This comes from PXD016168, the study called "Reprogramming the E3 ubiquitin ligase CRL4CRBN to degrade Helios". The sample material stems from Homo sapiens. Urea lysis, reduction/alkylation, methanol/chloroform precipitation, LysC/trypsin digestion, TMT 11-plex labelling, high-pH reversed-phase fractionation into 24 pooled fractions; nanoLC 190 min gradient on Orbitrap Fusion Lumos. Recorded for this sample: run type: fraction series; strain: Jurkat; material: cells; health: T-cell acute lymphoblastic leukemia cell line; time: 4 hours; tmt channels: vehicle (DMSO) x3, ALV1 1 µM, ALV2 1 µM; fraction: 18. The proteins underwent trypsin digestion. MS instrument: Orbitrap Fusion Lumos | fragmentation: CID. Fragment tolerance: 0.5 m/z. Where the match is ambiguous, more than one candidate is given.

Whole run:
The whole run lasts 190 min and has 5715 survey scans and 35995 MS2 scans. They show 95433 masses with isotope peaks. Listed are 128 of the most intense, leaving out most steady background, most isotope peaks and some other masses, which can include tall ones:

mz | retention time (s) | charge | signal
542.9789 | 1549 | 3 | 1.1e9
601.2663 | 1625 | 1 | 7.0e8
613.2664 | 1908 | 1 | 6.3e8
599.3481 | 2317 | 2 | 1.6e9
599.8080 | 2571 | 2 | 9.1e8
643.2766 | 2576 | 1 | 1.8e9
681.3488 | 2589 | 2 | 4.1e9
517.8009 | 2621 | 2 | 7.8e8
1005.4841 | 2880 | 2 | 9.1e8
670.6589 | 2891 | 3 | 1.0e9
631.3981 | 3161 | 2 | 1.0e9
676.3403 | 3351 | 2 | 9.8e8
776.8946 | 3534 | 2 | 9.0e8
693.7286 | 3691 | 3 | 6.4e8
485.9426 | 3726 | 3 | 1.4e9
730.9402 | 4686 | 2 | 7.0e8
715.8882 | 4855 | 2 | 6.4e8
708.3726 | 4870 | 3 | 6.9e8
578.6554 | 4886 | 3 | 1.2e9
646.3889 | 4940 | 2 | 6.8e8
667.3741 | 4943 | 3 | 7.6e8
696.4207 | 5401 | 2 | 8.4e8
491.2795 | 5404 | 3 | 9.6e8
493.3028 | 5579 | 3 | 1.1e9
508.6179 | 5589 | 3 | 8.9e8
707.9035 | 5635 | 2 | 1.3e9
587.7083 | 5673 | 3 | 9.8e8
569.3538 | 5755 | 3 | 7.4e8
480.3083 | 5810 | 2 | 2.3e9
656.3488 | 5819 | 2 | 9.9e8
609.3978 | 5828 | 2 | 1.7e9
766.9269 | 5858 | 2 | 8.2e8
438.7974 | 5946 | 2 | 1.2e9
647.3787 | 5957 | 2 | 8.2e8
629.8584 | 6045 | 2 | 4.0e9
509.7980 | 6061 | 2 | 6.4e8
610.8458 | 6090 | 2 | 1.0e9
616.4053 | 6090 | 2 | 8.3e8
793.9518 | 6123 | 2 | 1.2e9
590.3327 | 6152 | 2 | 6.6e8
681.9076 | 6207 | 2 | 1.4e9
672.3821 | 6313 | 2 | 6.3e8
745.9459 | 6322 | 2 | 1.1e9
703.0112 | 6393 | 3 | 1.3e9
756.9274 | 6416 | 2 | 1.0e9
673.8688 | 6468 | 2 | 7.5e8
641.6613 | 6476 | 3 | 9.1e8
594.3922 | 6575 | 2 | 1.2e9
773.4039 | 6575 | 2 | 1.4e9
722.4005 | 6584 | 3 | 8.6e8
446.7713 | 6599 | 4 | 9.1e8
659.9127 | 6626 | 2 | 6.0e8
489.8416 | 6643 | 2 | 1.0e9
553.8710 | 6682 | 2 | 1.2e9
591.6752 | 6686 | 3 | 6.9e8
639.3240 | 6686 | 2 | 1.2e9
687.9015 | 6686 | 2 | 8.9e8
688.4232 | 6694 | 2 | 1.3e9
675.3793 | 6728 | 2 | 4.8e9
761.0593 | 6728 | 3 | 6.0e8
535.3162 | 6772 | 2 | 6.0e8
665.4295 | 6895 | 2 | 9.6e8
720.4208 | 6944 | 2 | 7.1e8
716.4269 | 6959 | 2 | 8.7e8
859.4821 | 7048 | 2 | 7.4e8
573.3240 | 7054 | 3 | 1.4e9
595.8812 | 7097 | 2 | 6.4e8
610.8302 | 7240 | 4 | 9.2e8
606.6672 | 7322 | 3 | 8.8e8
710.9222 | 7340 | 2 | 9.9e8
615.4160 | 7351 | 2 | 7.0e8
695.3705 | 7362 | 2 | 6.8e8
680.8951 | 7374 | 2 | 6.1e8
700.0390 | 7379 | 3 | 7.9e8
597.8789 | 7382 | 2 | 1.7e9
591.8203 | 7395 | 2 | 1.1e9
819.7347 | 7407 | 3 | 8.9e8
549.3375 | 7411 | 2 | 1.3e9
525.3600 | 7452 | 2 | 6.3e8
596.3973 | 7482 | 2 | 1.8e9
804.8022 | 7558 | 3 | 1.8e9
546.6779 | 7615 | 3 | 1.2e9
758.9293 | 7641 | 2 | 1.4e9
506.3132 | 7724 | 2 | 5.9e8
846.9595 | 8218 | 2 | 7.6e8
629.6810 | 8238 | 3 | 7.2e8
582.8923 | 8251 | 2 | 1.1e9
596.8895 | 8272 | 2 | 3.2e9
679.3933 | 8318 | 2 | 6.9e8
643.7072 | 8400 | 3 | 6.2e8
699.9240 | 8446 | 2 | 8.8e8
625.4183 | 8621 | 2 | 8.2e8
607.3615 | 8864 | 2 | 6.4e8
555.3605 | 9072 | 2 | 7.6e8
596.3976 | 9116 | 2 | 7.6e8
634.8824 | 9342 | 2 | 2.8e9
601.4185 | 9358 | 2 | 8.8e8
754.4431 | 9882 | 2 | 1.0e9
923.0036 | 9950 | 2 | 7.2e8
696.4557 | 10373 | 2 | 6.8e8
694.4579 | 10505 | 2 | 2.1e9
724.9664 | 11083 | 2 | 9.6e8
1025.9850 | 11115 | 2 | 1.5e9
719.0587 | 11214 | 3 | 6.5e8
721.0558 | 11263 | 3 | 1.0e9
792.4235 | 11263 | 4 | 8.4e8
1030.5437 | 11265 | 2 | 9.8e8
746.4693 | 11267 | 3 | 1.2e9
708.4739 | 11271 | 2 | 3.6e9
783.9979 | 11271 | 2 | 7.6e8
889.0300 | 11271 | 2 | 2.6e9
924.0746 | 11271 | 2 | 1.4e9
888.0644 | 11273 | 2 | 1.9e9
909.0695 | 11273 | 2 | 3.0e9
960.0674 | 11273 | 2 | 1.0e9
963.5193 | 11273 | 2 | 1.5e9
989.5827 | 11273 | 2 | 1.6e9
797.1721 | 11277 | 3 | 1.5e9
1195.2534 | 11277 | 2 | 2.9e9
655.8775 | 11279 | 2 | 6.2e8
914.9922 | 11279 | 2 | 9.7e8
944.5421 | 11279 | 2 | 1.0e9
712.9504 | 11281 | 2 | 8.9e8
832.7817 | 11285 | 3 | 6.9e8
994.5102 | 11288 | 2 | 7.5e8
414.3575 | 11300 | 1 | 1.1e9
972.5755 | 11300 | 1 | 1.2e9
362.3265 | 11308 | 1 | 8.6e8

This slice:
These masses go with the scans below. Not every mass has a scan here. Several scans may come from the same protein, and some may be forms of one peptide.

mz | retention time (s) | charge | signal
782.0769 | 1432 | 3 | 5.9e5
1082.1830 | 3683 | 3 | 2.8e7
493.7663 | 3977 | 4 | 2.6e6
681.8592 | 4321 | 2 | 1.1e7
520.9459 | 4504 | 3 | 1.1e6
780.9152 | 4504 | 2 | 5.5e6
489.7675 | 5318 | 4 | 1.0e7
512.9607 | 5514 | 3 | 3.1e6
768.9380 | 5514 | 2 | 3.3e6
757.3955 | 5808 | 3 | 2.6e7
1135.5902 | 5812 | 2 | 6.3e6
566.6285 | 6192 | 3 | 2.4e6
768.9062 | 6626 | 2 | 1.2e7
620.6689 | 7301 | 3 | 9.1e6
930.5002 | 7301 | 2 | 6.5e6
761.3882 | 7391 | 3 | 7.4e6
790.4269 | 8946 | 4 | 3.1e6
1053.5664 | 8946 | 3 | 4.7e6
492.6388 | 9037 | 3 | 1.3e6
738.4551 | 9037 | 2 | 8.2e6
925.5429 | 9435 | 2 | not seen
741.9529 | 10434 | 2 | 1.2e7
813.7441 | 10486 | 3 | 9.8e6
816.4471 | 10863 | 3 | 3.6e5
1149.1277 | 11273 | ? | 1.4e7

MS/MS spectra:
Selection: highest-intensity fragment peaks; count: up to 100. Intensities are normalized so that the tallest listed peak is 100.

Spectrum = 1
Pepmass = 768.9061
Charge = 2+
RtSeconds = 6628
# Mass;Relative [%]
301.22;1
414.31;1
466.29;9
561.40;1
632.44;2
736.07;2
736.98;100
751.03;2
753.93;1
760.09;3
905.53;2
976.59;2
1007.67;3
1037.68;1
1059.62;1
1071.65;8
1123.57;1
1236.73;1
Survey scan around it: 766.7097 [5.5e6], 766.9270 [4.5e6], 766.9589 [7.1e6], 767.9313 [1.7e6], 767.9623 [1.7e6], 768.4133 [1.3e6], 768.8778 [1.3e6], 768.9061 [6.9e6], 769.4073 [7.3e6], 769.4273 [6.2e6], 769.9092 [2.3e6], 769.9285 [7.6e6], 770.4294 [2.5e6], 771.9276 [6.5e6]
Peaks accounted for: 466.29 = y4+; 905.53 = y8+; 561.40 = b3+ +[+229.1629]-ALM[+15.9949]; 632.44 = b4+ +A; 1071.65 = b8+; 760.09 = parent-H2O++
Sequence: [+229.1629]-ALM[+15.9949]APNLDSFGR [very likely]
Source protein: PAX3- and PAX7-binding protein 1 (PAXBP1, Q9Y5B6)

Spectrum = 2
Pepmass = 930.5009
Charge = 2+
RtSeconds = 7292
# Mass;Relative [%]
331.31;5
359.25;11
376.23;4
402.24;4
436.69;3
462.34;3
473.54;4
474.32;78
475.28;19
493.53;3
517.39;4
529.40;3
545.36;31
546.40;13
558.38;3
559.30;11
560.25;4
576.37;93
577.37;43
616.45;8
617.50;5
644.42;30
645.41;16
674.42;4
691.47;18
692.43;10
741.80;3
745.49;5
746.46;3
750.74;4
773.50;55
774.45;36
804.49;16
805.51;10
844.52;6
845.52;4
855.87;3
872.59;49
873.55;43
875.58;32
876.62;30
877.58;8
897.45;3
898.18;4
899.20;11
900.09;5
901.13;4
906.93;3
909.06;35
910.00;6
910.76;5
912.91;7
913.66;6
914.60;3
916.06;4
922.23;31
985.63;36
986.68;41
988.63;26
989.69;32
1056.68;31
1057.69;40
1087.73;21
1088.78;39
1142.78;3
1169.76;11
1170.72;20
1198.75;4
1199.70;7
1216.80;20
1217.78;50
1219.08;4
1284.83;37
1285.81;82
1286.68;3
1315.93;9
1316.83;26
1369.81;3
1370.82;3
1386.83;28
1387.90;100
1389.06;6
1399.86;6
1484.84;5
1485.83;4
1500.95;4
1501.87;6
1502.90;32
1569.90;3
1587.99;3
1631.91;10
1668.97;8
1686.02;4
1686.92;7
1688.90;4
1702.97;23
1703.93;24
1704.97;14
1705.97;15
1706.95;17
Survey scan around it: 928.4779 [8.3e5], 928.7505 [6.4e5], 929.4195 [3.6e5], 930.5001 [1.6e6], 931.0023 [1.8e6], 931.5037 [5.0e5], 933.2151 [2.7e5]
Peaks accounted for: 462.34 = y4+; 576.37 = y5+ +N; 691.47 = y6+ +D; 804.49 = y7+ +I; 875.58 = y8+ +A; 988.63 = y9+ +L; 1087.73 = y10+ +V; 1216.80 = y11+ +E; 1315.93 = y12+ +V; 1386.83 = y13+ +A; 1501.87 = y14+ +D; 359.25 = b1+ +[+229.1629]-E; 474.32 = b2+ +D; 545.36 = b3+ +A; 644.42 = b4+ +V; 773.50 = b5+ +E; 872.59 = b6+ +V; 985.63 = b7+ +L; 1056.68 = b8+ +A; 1169.76 = b9+ +I; 1284.83 = b10+ +D; 1686.02 = b14+; 558.38 = y5-H2O+; 559.30 = y5-NH3+; 674.42 = y6-NH3+; 1198.75 = y11-H2O+; 1199.70 = y11-NH3+; 1369.81 = y13-NH3+; 1484.84 = y14-NH3+; 1569.90 = b13-NH3+; 1668.97 = b14-NH3+; 331.31 = a1+; 517.39 = a3+; 616.45 = a4+; 745.49 = a5+; 844.52 = a6+; 475.28 = b2+ isotope; 546.40 = b3+ isotope; 560.25 = y5-NH3+ isotope; 577.37 = y5+ isotope; 645.41 = b4+ isotope; 692.43 = y6+ isotope; 774.45 = b5+ isotope; 805.51 = y7+ isotope; 1485.83 = y14-NH3+ isotope
Sequence: [+229.1629]-EDAVEVLAIDNTSVR [near certain]
Source protein: Methylmalonyl-CoA mutase, mitochondrial (MMUT, P22033)

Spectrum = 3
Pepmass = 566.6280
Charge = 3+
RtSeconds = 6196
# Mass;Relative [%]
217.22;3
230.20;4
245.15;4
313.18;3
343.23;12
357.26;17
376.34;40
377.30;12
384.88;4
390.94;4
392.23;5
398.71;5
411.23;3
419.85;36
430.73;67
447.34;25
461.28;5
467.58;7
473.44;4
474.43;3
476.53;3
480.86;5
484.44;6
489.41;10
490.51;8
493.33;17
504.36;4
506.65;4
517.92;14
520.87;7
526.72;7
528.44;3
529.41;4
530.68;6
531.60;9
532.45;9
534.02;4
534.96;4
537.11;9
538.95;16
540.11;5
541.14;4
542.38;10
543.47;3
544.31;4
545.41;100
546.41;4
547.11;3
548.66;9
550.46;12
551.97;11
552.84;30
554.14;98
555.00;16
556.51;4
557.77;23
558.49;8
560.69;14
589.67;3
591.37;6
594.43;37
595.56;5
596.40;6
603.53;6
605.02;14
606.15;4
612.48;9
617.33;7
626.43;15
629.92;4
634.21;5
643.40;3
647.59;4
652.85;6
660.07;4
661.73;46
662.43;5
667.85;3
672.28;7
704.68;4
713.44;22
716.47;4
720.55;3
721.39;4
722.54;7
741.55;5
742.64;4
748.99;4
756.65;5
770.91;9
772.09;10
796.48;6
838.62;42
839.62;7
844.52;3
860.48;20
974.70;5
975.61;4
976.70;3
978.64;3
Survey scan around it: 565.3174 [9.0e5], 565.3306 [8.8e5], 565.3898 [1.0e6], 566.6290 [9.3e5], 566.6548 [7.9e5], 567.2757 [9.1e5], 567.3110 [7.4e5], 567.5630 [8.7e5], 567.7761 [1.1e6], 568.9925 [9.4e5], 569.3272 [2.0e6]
Peaks accounted for: 376.34 = y1+ +K[+229.1629]; 447.34 = y2+ +A; 594.43 = y3+ +F; 741.55 = y4+ +F; 838.62 = y5+ +P; 419.85 = y5++; 493.33 = y6++ +M[+15.9949]; 713.44 = b3+ +[+229.1629]-WC[+57.0215]H; 357.26 = b3++; 860.48 = b4+ +M[+15.9949]; 430.73 = b4++; 552.84 = b6++ +PF; 626.43 = b7++ +F; 661.73 = b8++ +A; 560.69 = parent-H2O+++; 377.30 = y1+ isotope; 595.56 = y3+ isotope; 839.62 = y5+ isotope
Sequence: [+229.1629]-WC[+57.0215]HM[+15.9949]PFFAK[+229.1629] [very likely]
Source protein: RNA polymerase-associated protein RTF1 homolog (RTF1, Q92541)

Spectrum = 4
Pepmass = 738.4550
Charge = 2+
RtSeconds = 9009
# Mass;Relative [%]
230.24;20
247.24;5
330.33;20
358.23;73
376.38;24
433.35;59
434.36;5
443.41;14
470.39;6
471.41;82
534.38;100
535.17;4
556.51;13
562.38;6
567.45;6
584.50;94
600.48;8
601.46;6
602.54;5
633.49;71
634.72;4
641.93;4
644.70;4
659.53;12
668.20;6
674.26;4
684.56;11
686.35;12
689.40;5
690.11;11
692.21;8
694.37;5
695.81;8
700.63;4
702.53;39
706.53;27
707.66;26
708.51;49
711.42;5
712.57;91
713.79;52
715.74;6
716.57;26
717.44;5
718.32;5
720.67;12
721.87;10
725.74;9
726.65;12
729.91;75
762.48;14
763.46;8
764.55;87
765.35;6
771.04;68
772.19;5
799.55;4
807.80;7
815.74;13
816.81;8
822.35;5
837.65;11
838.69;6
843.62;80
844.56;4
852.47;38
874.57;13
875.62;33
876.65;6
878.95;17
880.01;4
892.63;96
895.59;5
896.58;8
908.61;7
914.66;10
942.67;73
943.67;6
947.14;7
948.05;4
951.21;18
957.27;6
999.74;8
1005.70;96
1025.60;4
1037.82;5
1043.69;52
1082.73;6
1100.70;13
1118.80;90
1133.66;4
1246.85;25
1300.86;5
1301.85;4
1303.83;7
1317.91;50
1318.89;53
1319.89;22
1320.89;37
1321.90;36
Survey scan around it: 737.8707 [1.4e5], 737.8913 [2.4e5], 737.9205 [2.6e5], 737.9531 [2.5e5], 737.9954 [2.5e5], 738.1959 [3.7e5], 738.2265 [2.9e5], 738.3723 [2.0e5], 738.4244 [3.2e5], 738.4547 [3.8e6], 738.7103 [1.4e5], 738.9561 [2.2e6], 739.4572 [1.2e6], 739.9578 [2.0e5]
Peaks accounted for: 376.38 = y1+ +K[+229.1629]; 433.35 = y2+ +G; 534.38 = y3+ +T; 633.49 = y4+ +V; 764.55 = y5+ +M; 892.63 = y6+ +Q; 1005.70 = y7+ +L; 1118.80 = y8+ +L; 358.23 = b1+ +[+229.1629]-Q; 471.41 = b2+ +L; 584.50 = b3+ +L; 712.57 = b4+ +Q; 843.62 = b5+ +M; 942.67 = b6+ +V; 1043.69 = b7+ +T; 1100.70 = b8+ +G; 874.57 = y6-H2O+; 567.45 = b3-NH3+; 1025.60 = b7-H2O+; 1082.73 = b8-H2O+; 330.33 = a1+; 443.41 = a2+; 556.51 = a3+; 684.56 = a4+; 914.66 = a6+; 729.91 = parent-H2O++; 434.36 = y2+ isotope; 844.56 = b5+ isotope; 943.67 = b6+ isotope
Sequence: [+229.1629]-QLLQMVTGK[+229.1629] [near certain]
Source protein: Sentrin-specific protease 1 (SENP1, Q9P0U3)

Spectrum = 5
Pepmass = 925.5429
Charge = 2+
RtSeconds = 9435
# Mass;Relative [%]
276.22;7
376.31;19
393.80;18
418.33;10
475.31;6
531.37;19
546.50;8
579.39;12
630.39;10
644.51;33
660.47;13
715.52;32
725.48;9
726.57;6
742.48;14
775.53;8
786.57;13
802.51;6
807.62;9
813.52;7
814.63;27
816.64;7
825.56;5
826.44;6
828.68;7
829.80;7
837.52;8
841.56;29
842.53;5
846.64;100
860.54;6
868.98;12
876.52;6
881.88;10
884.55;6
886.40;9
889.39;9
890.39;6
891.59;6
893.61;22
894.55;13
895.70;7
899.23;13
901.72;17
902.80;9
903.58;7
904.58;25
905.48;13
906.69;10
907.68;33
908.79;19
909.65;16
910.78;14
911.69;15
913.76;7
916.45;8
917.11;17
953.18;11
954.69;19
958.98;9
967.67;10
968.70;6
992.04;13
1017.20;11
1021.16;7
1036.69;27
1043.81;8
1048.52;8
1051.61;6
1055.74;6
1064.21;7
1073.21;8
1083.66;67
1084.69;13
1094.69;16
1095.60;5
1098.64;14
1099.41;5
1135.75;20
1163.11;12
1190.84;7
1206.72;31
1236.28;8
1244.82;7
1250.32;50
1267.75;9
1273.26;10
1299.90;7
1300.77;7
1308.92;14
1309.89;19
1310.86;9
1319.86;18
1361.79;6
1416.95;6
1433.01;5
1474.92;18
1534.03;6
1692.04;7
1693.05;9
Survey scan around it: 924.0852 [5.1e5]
Peaks accounted for: 376.31 = y1+ +K[+229.1629]; 546.50 = y3+ +GI; 660.47 = y4+ +N; 807.62 = y5+ +F; 1036.69 = y7+ +DN; 1135.75 = y8+ +V; 1206.72 = y9+ +A; 1319.86 = y10+ +L; 1433.01 = y11+ +I; 1534.03 = y12+ +T; 418.33 = b2+ +[+229.1629]-ST; 531.37 = b3+ +I; 644.51 = b4+ +L; 715.52 = b5+ +A; 814.63 = b6+ +V; 1043.81 = b8+ +DN; 1190.84 = b9+ +F; 1361.79 = b11+ +NG; 1474.92 = b12+ +I; 904.58 = y6-NH3+; 911.69 = b7-H2O+; 786.57 = a6+; 905.48 = y6-NH3+ isotope
Sequence: [+229.1629]-STILAVDNFNGIK[+229.1629] [near certain]
Source protein: RNA-binding motif protein, X-linked 2 (RBMX2, Q9Y388)

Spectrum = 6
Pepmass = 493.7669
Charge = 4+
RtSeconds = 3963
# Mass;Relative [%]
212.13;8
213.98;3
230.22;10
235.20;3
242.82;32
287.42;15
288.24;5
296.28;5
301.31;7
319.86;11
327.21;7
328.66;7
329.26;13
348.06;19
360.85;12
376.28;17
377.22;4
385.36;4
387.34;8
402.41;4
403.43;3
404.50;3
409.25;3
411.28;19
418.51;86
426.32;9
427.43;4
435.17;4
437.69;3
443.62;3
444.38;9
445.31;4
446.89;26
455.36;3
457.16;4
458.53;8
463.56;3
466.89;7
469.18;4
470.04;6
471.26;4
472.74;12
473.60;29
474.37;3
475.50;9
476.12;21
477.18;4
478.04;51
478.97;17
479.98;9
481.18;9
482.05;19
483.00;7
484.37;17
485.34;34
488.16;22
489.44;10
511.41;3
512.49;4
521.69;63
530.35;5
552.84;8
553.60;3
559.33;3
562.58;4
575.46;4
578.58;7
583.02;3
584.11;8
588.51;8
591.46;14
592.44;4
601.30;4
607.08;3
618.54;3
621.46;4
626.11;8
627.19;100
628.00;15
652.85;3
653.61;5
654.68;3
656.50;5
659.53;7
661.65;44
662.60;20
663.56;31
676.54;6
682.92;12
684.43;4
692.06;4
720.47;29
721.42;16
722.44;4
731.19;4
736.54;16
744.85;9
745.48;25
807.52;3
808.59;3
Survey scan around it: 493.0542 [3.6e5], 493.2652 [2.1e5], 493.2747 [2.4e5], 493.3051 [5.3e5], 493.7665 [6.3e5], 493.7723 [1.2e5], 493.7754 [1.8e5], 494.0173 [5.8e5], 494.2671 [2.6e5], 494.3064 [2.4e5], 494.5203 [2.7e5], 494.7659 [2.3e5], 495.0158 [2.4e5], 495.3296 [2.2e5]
Peaks accounted for: 387.34 = y3+ +VLR; 484.37 = y4+ +P; 242.82 = y4++; 621.46 = y5+ +H; 807.52 = y6+ +W; 472.74 = y7++ +H; 521.69 = y8++ +P; 348.06 = y8+++; 627.19 = y10++ +PN; 418.51 = y10+++; 444.38 = b2+ +[+229.1629]-IT; 591.46 = b3+ +M[+15.9949]; 720.47 = b4+ +E; 744.85 = b10++; 426.32 = b2-H2O+; 489.44 = parent-H2O++++; 592.44 = b3+ isotope; 721.42 = b4+ isotope
Sequence: [+229.1629]-ITM[+15.9949]EPNPHWHPVLR [near certain]
Source protein: Alpha-ketoglutarate-dependent dioxygenase alkB homolog 3 (ALKBH3, Q96Q83)

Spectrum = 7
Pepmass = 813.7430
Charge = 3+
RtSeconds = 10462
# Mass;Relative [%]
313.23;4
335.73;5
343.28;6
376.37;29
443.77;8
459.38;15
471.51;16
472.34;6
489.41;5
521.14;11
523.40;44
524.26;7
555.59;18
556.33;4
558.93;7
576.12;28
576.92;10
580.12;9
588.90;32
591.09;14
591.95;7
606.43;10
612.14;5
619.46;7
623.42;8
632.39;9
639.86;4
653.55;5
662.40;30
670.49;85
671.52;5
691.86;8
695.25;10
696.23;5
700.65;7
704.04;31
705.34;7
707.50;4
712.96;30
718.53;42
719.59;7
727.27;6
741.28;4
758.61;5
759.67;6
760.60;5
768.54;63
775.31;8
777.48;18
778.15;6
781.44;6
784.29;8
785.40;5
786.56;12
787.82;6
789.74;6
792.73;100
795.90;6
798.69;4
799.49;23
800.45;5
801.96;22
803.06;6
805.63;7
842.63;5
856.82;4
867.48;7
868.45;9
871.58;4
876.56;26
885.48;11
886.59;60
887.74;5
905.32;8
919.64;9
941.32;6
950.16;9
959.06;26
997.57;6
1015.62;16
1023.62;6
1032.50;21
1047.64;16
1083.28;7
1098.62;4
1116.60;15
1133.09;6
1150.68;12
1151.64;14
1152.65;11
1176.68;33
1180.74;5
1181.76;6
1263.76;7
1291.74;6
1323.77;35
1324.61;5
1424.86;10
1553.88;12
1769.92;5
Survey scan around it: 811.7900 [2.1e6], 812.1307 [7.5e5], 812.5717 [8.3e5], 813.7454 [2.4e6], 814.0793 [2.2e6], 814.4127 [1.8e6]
Peaks accounted for: 376.37 = y1+ +K[+229.1629]; 523.40 = y2+ +M[+15.9949]; 670.49 = y3+ +F; 335.73 = y3++; 799.49 = y4+ +E; 886.59 = y5+ +S; 443.77 = y5++; 1015.62 = y6+ +E; 1116.60 = y7+ +T; 558.93 = y7++; 1263.76 = y8+ +F; 632.39 = y8++; 343.28 = b1+ +[+229.1629]-L; 619.46 = b3+ +EF; 718.53 = b4+ +V; 805.63 = b5+ +S; 919.64 = b6+ +N; 1047.64 = b7+ +Q; 1176.68 = b8+ +E; 588.90 = b8++; 1323.77 = b9+ +F; 662.40 = b9++; 1424.86 = b10+ +T; 712.96 = b10++; 1553.88 = b11+ +E; 777.48 = b11++; 1769.92 = b13+ +SE; 885.48 = b13++; 959.06 = b14++ +F; 1032.50 = b15++ +M[+15.9949]; 781.44 = y4-H2O+; 868.45 = y5-H2O+; 997.57 = y6-H2O+; 1098.62 = y7-H2O+; 623.42 = y8-H2O++; 580.12 = b8-H2O++; 704.04 = b10-H2O++; 768.54 = b11-H2O++; 876.56 = b13-H2O++; 950.16 = b14-H2O++; 1023.62 = b15-H2O++; 524.26 = y2+ isotope; 671.52 = y3+ isotope; 719.59 = b4+ isotope; 800.45 = y4+ isotope; 887.74 = y5+ isotope; 1324.61 = b9+ isotope
Sequence: [+229.1629]-LEFVSNQEFTESEFM[+15.9949]K[+229.1629] [near certain]
Source protein: RNA polymerase-associated protein RTF1 homolog (RTF1, Q92541)

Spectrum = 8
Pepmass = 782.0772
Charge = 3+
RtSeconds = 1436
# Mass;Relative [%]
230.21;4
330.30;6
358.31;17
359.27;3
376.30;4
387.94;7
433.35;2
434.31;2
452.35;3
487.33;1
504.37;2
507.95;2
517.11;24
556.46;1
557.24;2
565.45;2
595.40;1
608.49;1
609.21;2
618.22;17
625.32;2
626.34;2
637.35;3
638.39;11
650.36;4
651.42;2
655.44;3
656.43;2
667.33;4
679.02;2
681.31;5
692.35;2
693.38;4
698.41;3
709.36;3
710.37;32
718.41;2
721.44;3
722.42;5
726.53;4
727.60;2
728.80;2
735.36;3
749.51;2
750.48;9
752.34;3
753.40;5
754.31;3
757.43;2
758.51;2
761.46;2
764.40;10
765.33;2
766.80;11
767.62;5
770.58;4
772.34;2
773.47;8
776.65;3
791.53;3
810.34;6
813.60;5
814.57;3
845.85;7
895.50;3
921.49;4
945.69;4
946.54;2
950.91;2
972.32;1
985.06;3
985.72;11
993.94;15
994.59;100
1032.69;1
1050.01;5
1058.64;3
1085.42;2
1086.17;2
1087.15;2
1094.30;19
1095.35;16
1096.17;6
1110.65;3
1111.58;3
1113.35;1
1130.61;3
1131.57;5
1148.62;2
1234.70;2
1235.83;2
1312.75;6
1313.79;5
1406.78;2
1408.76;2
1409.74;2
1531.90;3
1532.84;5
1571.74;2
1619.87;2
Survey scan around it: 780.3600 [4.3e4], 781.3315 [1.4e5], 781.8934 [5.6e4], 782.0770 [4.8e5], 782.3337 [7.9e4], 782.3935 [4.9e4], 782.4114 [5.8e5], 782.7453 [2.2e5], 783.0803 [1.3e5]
Peaks accounted for: 376.30 = y1+ +K[+229.1629]; 504.37 = y2+ +Q; 387.94 = y4++ +NR; 452.35 = y5++ +E; 517.11 = y6++ +E; 1234.70 = y8+ +SD; 618.22 = y8++; 1531.90 = y11+ +PAE; 766.80 = y11++; 945.69 = y15++; 993.94 = y16++ +P; 358.31 = b1+ +[+229.1629]-Q; 655.44 = b4+ +PTV; 726.53 = b5+ +A; 813.60 = b6+ +S; 1110.65 = b9+ +PAE; 1312.75 = b11+ +SD; 721.44 = b12++ +E; 1130.61 = y7-NH3+; 638.39 = b4-NH3+; 330.30 = a1+; 359.27 = b1+ isotope; 656.43 = b4+ isotope; 727.60 = b5+ isotope; 814.57 = b6+ isotope; 1313.79 = b11+ isotope
Sequence: [+229.1629]-QPTVASPAESDEENRQK[+229.1629] [near certain]
Source protein: DNA-binding protein SATB1 (SATB1, Q01826)

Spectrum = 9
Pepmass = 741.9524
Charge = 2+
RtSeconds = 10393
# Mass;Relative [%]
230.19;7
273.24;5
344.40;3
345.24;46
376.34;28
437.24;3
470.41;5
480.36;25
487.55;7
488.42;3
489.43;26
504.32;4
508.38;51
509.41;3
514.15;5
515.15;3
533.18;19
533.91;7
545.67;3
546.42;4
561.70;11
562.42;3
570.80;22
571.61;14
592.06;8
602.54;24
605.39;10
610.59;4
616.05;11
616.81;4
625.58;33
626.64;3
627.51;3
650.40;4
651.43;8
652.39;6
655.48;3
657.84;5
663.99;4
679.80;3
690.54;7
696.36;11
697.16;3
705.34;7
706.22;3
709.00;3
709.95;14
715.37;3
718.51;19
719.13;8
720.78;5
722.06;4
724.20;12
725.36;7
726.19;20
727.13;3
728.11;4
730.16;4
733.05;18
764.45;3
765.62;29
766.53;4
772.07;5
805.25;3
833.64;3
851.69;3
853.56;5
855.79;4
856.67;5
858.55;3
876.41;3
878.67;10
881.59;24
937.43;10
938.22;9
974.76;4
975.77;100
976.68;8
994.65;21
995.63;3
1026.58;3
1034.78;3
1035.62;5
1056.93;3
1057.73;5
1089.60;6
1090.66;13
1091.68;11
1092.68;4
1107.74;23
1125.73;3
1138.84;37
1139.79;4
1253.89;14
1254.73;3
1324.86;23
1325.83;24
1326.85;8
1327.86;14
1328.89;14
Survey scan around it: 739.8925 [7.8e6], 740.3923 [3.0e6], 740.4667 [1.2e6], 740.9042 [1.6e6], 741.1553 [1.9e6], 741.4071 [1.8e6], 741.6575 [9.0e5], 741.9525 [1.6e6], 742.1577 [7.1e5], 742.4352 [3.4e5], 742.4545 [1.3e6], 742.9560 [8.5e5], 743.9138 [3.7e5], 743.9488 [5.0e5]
Peaks accounted for: 376.34 = y1+ +K[+229.1629]; 489.43 = y2+ +L; 602.54 = y3+ +L; 765.62 = y4+ +Y; 878.67 = y5+ +I; 975.77 = y6+ +P; 1138.84 = y7+ +Y; 345.24 = b1+ +[+229.1629]-D; 508.38 = b2+ +Y; 605.39 = b3+ +P; 718.51 = b4+ +I; 881.59 = b5+ +Y; 994.65 = b6+ +L; 1107.74 = b7+ +L; 480.36 = a2+; 690.54 = a4+; 853.56 = a5+; 733.05 = parent-H2O++; 509.41 = b2+ isotope; 766.53 = y4+ isotope; 995.63 = b6+ isotope; 1139.79 = y7+ isotope
Sequence: [+229.1629]-DYPIYLLK[+229.1629] [near certain]
Source protein: Conserved oligomeric Golgi complex subunit 3 (COG3, Q96JB2)

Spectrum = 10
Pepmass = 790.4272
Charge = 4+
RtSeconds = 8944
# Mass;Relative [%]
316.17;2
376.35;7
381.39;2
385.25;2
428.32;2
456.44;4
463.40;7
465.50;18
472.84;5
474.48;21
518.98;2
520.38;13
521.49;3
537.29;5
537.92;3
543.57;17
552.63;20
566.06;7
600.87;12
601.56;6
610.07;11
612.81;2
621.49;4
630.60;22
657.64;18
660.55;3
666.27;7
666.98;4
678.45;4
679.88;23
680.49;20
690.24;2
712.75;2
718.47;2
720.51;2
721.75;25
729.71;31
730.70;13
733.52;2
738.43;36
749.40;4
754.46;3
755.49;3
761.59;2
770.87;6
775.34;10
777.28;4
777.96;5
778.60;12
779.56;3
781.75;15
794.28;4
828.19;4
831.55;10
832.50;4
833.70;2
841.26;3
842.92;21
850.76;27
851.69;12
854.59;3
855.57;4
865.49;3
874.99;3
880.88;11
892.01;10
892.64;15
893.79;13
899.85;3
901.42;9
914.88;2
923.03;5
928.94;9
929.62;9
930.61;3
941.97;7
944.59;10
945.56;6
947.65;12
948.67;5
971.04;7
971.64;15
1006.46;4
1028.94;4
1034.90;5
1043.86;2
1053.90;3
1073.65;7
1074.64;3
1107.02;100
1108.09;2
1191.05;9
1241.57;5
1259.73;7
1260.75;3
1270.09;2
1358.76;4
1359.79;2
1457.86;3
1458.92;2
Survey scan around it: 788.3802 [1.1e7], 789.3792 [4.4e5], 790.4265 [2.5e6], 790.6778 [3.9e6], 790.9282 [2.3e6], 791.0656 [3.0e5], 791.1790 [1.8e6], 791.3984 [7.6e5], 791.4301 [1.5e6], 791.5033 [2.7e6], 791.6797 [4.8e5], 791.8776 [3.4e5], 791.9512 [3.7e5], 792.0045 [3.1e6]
Peaks accounted for: 376.35 = y1+ +K[+229.1629]; 463.40 = y2+ +S; 520.38 = y3+ +G; 621.49 = y4+ +T; 678.45 = y5+ +G; 947.65 = y8+ +PAT; 474.48 = y8++; 552.63 = y9++ +R; 610.07 = y10++ +D; 901.42 = y15++; 1043.86 = y18++ +GEV; 718.47 = b4+; 831.55 = b5+ +I; 944.59 = b6+ +I; 1073.65 = b7+ +E; 1259.73 = b9+ +GE; 630.60 = b9++; 1358.76 = b10+ +V; 1457.86 = b11+ +V; 1107.02 = b17++; 1191.05 = b19++ +PA; 660.55 = y5-H2O+; 761.59 = y6-H2O+; 929.62 = y8-H2O+; 850.76 = b13++ or y7+; 521.49 = y3+ isotope; 945.56 = b6+ isotope; 948.67 = y8+ isotope; 1074.64 = b7+ isotope; 1260.75 = b9+ isotope; 1359.79 = b10+ isotope; 1458.92 = b11+ isotope
Sequence: [+229.1629]-EETEIIEGEVVEIQIDRPATGTGSK[+229.1629] [near certain]
Source protein: RuvB-like 2 (RUVBL2, Q9Y230)

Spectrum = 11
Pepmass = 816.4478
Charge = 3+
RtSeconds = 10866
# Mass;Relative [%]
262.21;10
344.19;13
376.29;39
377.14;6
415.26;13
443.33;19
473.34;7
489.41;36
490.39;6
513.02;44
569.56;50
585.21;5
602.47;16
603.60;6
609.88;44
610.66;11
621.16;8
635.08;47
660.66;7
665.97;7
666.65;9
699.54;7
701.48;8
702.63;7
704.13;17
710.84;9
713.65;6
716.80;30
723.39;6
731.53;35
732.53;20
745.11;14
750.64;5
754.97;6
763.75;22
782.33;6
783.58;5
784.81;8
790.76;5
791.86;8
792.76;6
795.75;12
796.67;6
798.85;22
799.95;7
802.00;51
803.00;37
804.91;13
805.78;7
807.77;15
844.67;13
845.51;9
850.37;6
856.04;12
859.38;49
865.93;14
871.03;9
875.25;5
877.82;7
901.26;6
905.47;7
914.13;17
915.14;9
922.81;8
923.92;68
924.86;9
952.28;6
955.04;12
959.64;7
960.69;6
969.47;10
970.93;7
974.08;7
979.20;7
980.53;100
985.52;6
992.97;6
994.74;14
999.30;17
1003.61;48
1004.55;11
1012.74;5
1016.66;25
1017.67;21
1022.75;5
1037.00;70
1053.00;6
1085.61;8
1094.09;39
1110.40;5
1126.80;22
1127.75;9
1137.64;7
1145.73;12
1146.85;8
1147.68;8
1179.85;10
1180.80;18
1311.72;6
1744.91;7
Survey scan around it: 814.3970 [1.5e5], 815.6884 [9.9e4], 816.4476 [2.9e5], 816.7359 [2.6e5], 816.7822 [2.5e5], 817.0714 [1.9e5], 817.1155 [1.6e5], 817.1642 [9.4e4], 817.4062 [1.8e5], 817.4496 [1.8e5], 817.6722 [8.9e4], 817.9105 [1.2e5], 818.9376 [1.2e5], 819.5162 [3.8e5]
Peaks accounted for: 376.29 = y1+ +K[+229.1629]; 489.41 = y2+ +L; 602.47 = y3+ +L; 731.53 = y4+ +E; 844.67 = y5+ +I; 959.64 = y6+ +D; 1016.66 = y7+ +G; 1179.85 = y8+ +Y; 701.48 = b4+; 513.02 = b7++ +HAD; 1137.64 = b8+ +L; 569.56 = b8++; 635.08 = b9++ +M; 716.80 = b10++ +Y; 745.11 = b11++ +G; 859.38 = b13++ +DI; 923.92 = b14++ +E; 1037.00 = b16++ +LL; 713.65 = y4-H2O+; 377.14 = y1+ isotope; 490.39 = y2+ isotope; 603.60 = y3+ isotope; 732.53 = y4+ isotope
Sequence: [+229.1629]-TLQEHADLMYGDIELLK[+229.1629] [near certain]
Source protein: Uncharacterized protein KIAA1958 (KIAA1958, Q8N8K9)

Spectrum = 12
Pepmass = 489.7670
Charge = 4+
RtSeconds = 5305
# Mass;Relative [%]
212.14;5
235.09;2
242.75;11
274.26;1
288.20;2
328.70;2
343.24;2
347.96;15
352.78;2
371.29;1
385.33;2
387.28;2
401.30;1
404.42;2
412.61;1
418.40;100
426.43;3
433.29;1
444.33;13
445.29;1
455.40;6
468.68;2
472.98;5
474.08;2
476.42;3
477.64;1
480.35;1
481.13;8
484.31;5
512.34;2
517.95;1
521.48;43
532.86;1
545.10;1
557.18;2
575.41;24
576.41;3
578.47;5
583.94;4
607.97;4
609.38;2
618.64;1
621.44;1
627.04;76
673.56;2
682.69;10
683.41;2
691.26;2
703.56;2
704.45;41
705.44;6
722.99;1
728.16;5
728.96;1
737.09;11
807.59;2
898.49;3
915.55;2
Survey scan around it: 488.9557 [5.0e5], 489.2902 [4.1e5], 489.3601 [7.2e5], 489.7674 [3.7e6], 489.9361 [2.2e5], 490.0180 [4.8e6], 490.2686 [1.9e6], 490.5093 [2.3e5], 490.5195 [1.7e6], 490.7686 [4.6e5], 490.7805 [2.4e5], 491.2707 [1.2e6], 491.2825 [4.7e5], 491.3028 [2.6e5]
Relative to scan 6, this peptide measures about 16.00 Da lighter. The peaks in common include scan 6's b2+, y4+, y4++, y7++, y8++, y8+++, y10++ and y10+++. Shifted by that mass, divided by the ion's charge: that scan's b4+ to 704.45, b10++ to 737.09.
Peaks accounted for: 288.20 = y2+ +LR; 484.31 = y4+ +PV; 242.75 = y4++; 404.42 = y6++ +WH; 472.98 = y7++ +H; 521.48 = y8++ +P; 347.96 = y8+++; 578.47 = y9++ +N; 627.04 = y10++ +P; 418.40 = y10+++; 444.33 = b2+ +[+229.1629]-IT; 704.45 = b4+ +ME; 737.09 = b10++; 682.69 = y11-H2O++; 426.43 = b2-H2O+; 898.49 = b6-NH3+; 575.41 = b3+ or b8++; 445.29 = b2+ isotope; 705.44 = b4+ isotope
Sequence: [+229.1629]-ITMEPNPHWHPVLR [near certain]
Source protein: Alpha-ketoglutarate-dependent dioxygenase alkB homolog 3 (ALKBH3, Q96Q83)

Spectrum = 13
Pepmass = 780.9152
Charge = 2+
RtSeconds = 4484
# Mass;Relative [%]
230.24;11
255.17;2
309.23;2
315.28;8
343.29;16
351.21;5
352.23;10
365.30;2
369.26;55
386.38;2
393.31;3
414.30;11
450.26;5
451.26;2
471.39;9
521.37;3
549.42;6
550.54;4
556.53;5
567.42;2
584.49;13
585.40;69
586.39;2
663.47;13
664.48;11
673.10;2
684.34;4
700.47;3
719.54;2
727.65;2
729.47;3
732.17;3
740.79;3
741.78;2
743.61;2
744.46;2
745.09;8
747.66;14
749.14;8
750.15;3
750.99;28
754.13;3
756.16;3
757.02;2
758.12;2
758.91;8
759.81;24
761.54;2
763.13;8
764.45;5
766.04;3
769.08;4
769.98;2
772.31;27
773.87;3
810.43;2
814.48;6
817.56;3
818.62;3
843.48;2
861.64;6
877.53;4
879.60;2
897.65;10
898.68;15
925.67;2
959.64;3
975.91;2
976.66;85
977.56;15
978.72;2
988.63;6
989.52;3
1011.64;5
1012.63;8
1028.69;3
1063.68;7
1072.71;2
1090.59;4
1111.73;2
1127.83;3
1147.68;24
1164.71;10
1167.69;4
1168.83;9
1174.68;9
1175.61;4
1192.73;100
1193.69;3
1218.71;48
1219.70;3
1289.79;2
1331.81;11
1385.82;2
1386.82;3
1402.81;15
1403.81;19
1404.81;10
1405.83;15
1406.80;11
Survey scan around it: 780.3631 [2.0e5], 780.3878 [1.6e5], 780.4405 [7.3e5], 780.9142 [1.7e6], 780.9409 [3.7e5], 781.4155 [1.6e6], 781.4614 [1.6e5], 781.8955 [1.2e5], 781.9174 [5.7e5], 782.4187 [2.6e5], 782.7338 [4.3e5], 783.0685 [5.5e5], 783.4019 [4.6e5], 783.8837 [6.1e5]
Peaks accounted for: 369.26 = y3+ +PPR; 585.40 = y5+ +SE; 700.47 = y6+ +D; 814.48 = y7+ +N; 977.56 = y8+ +Y; 1090.59 = y9+ +L; 1147.68 = y10+ +G; 1218.71 = y11+ +A; 343.29 = b1+ +[+229.1629]-I; 414.30 = b2+ +A; 471.39 = b3+ +G; 584.49 = b4+ +L; 747.66 = b5+ +Y; 861.64 = b6+ +N; 976.66 = b7+ +D; 1063.68 = b8+ +S; 1192.73 = b9+ +E; 1289.79 = b10+ +P; 1386.82 = b11+ +P; 352.23 = y3-NH3+; 729.47 = b5-H2O+; 959.64 = b7-NH3+; 1174.68 = b9-H2O+; 315.28 = a1+; 386.38 = a2+; 556.53 = a4+; 719.54 = a5+; 1164.71 = a9+; 772.31 = parent-H2O++; 586.39 = y5+ isotope; 978.72 = y8+ isotope; 1193.69 = b9+ isotope; 1219.70 = y11+ isotope
Sequence: [+229.1629]-IAGLYNDSEPPR [near certain]
Source protein: SAGA-associated factor 29 (SGF29, Q96ES7)

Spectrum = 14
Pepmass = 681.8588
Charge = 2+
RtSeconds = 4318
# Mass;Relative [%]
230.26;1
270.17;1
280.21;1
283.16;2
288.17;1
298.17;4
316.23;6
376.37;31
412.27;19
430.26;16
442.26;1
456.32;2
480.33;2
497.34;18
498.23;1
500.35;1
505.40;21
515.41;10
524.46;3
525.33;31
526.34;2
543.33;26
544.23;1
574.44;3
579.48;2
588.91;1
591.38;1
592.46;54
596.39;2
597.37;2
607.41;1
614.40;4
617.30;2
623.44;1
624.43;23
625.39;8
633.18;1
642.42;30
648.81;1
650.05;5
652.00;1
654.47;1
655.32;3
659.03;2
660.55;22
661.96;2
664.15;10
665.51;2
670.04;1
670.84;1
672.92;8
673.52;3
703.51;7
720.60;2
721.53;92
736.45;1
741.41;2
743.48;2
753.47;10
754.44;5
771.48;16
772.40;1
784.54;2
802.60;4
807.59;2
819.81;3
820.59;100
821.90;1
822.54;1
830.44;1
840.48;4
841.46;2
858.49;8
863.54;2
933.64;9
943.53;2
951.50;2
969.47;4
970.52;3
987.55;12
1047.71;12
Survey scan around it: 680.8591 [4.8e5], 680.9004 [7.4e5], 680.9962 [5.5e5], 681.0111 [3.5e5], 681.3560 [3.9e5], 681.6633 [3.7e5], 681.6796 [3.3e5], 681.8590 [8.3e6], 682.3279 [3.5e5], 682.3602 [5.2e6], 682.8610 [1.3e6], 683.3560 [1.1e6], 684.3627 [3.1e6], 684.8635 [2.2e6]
Peaks accounted for: 376.37 = y1+ +K[+229.1629]; 505.40 = y2+ +E; 592.46 = y3+ +S; 721.53 = y4+ +E; 820.59 = y5+ +V; 933.64 = y6+ +I; 1047.71 = y7+ +N; 524.46 = y7++; 316.23 = b2+ +EW; 430.26 = b3+ +N; 543.33 = b4+ +I; 642.42 = b5+ +V; 771.48 = b6+ +E; 858.49 = b7+ +S; 987.55 = b8+ +E; 574.44 = y3-H2O+; 703.51 = y4-H2O+; 802.60 = y5-H2O+; 298.17 = b2-H2O+; 412.27 = b3-H2O+; 525.33 = b4-H2O+; 624.43 = b5-H2O+; 753.47 = b6-H2O+; 840.48 = b7-H2O+; 969.47 = b8-H2O+; 614.40 = a5+; 515.41 = y7-H2O++ or a4+; 672.92 = parent-H2O++; 544.23 = b4+ isotope; 772.40 = b6+ isotope
Sequence: EWNIVESEK[+229.1629] [near certain]
Source protein: RNA polymerase-associated protein RTF1 homolog (RTF1, Q92541)

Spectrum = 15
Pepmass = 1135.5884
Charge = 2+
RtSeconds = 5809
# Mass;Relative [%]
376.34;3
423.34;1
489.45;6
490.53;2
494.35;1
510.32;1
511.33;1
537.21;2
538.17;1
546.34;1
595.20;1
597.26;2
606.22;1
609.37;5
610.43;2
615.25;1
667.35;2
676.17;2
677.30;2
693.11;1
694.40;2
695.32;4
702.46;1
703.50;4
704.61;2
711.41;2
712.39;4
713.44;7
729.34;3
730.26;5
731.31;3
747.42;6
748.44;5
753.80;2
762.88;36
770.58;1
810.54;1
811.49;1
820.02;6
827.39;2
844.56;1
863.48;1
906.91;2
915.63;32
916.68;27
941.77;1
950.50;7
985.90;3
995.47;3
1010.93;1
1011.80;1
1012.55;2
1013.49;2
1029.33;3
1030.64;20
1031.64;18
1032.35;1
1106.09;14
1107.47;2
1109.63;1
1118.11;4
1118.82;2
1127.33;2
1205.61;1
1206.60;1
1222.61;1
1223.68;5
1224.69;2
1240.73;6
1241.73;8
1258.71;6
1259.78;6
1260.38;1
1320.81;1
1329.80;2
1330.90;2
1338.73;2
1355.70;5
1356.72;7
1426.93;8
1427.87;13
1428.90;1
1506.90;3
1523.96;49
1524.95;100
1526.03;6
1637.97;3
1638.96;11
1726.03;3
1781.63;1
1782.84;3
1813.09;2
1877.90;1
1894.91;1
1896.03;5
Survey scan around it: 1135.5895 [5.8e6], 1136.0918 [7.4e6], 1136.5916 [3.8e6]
Peaks accounted for: 376.34 = y1+ +K[+229.1629]; 489.45 = y2+ +L; 703.50 = y4+ +TI; 915.63 = y6+ +PD; 1030.64 = y7+ +D; 1258.71 = y9+ +EV; 1426.93 = y11+ +PA; 1523.96 = y12+ +P; 762.88 = y12++; 1637.97 = y13+ +N; 1029.33 = y18++; 747.42 = b8+; 1355.70 = b14+; 1241.73 = y9-NH3+; 1506.90 = y12-NH3+; 729.34 = b8-H2O+; 730.26 = b8-NH3+; 995.47 = b11-NH3+; 1223.68 = b13-NH3+; 490.53 = y2+ isotope; 704.61 = y4+ isotope; 1224.69 = b13-NH3+ isotope
Sequence: VNSASSSNPPAEVDPDTILK[+229.1629] [near certain]
Source protein: Isoform 2 of Polymerase delta-interacting protein 3 (POLDIP3, Q9BY77-2) (or a close relative)

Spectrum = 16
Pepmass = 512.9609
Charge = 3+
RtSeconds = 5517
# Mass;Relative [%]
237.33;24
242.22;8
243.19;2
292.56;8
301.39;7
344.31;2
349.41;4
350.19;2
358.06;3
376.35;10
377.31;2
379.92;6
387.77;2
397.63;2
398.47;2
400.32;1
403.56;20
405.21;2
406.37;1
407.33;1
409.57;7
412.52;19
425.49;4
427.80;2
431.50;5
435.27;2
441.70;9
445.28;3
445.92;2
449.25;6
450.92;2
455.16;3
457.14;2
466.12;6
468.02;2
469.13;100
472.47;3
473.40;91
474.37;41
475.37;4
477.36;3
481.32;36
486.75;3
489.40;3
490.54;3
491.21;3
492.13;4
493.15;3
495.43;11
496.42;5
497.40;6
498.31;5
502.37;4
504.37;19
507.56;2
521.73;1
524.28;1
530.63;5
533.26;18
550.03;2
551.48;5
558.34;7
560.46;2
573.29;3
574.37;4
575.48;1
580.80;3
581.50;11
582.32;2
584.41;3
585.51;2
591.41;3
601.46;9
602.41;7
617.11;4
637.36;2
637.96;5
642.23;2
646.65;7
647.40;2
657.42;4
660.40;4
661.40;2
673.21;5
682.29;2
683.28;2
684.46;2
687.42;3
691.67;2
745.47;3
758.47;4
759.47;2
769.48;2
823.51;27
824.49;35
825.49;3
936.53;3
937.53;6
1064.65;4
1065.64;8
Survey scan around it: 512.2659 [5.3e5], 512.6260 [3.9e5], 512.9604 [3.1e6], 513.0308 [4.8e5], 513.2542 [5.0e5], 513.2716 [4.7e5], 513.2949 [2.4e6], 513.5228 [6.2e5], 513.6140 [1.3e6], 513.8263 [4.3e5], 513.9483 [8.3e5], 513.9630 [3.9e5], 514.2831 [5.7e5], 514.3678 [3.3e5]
Peaks accounted for: 376.35 = y1+ +K[+229.1629]; 473.40 = y2+ +P; 237.33 = y2++; 601.46 = y3+ +Q; 573.29 = b3+ +[+229.1629]-DVE; 660.40 = b4+ +S; 823.51 = b5+ +Y; 412.52 = b5++; 936.53 = b6+ +L; 469.13 = b6++; 1064.65 = b7+ +Q; 533.26 = b7++; 581.50 = b8++ +P; 403.56 = b5-H2O++; 377.31 = y1+ isotope; 661.40 = b4+ isotope
Sequence: [+229.1629]-DVESYLQPK[+229.1629] [near certain]
Source protein: PIN2/TERF1-interacting telomerase inhibitor 1 (PINX1, Q96BK5)

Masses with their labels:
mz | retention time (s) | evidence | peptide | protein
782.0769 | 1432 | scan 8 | [+229.1629]-QPTVASPAESDEENRQK[+229.1629] | SATB1
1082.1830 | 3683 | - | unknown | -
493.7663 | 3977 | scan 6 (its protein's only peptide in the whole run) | [+229.1629]-ITM[+15.9949]EPNPHWHPVLR | ALKBH3 (rests on one peptide)
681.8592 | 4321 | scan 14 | EWNIVESEK[+229.1629] | RTF1
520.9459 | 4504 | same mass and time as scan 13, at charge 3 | [+229.1629]-IAGLYNDSEPPR | SGF29
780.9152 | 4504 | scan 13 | [+229.1629]-IAGLYNDSEPPR | SGF29
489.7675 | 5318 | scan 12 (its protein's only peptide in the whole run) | [+229.1629]-ITMEPNPHWHPVLR | ALKBH3 (rests on one peptide)
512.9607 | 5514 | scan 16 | [+229.1629]-DVESYLQPK[+229.1629] | PINX1
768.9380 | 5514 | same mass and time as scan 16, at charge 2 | [+229.1629]-DVESYLQPK[+229.1629] | PINX1
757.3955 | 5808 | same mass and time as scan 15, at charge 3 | VNSASSSNPPAEVDPDTILK[+229.1629] | POLDIP3 (or a close relative)
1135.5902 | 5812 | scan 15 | VNSASSSNPPAEVDPDTILK[+229.1629] | POLDIP3 (or a close relative)
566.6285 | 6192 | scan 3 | [+229.1629]-WC[+57.0215]HM[+15.9949]PFFAK[+229.1629] | RTF1
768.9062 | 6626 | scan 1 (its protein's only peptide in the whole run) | [+229.1629]-ALM[+15.9949]APNLDSFGR | PAXBP1 (rests on one peptide)
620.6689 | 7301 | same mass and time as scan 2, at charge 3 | [+229.1629]-EDAVEVLAIDNTSVR | MMUT
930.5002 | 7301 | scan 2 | [+229.1629]-EDAVEVLAIDNTSVR | MMUT
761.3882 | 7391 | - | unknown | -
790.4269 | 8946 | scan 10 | [+229.1629]-EETEIIEGEVVEIQIDRPATGTGSK[+229.1629] | RUVBL2
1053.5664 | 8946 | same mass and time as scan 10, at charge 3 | [+229.1629]-EETEIIEGEVVEIQIDRPATGTGSK[+229.1629] | RUVBL2
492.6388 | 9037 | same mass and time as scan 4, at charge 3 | [+229.1629]-QLLQMVTGK[+229.1629] | SENP1
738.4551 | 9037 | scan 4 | [+229.1629]-QLLQMVTGK[+229.1629] | SENP1
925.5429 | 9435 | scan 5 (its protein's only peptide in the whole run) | [+229.1629]-STILAVDNFNGIK[+229.1629] | RBMX2 (rests on one peptide)
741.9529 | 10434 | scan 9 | [+229.1629]-DYPIYLLK[+229.1629] | COG3
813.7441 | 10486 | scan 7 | [+229.1629]-LEFVSNQEFTESEFM[+15.9949]K[+229.1629] | RTF1
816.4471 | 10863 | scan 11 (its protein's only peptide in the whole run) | [+229.1629]-TLQEHADLMYGDIELLK[+229.1629] | KIAA1958 (rests on one peptide)
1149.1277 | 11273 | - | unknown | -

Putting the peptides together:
- Scans 3, 7 and 14: 3 peptides of RNA polymerase-associated protein RTF1 homolog (RTF1, Q92541). These scans cover residues 372-380, 439-454 and 569-577 of its 710 residues.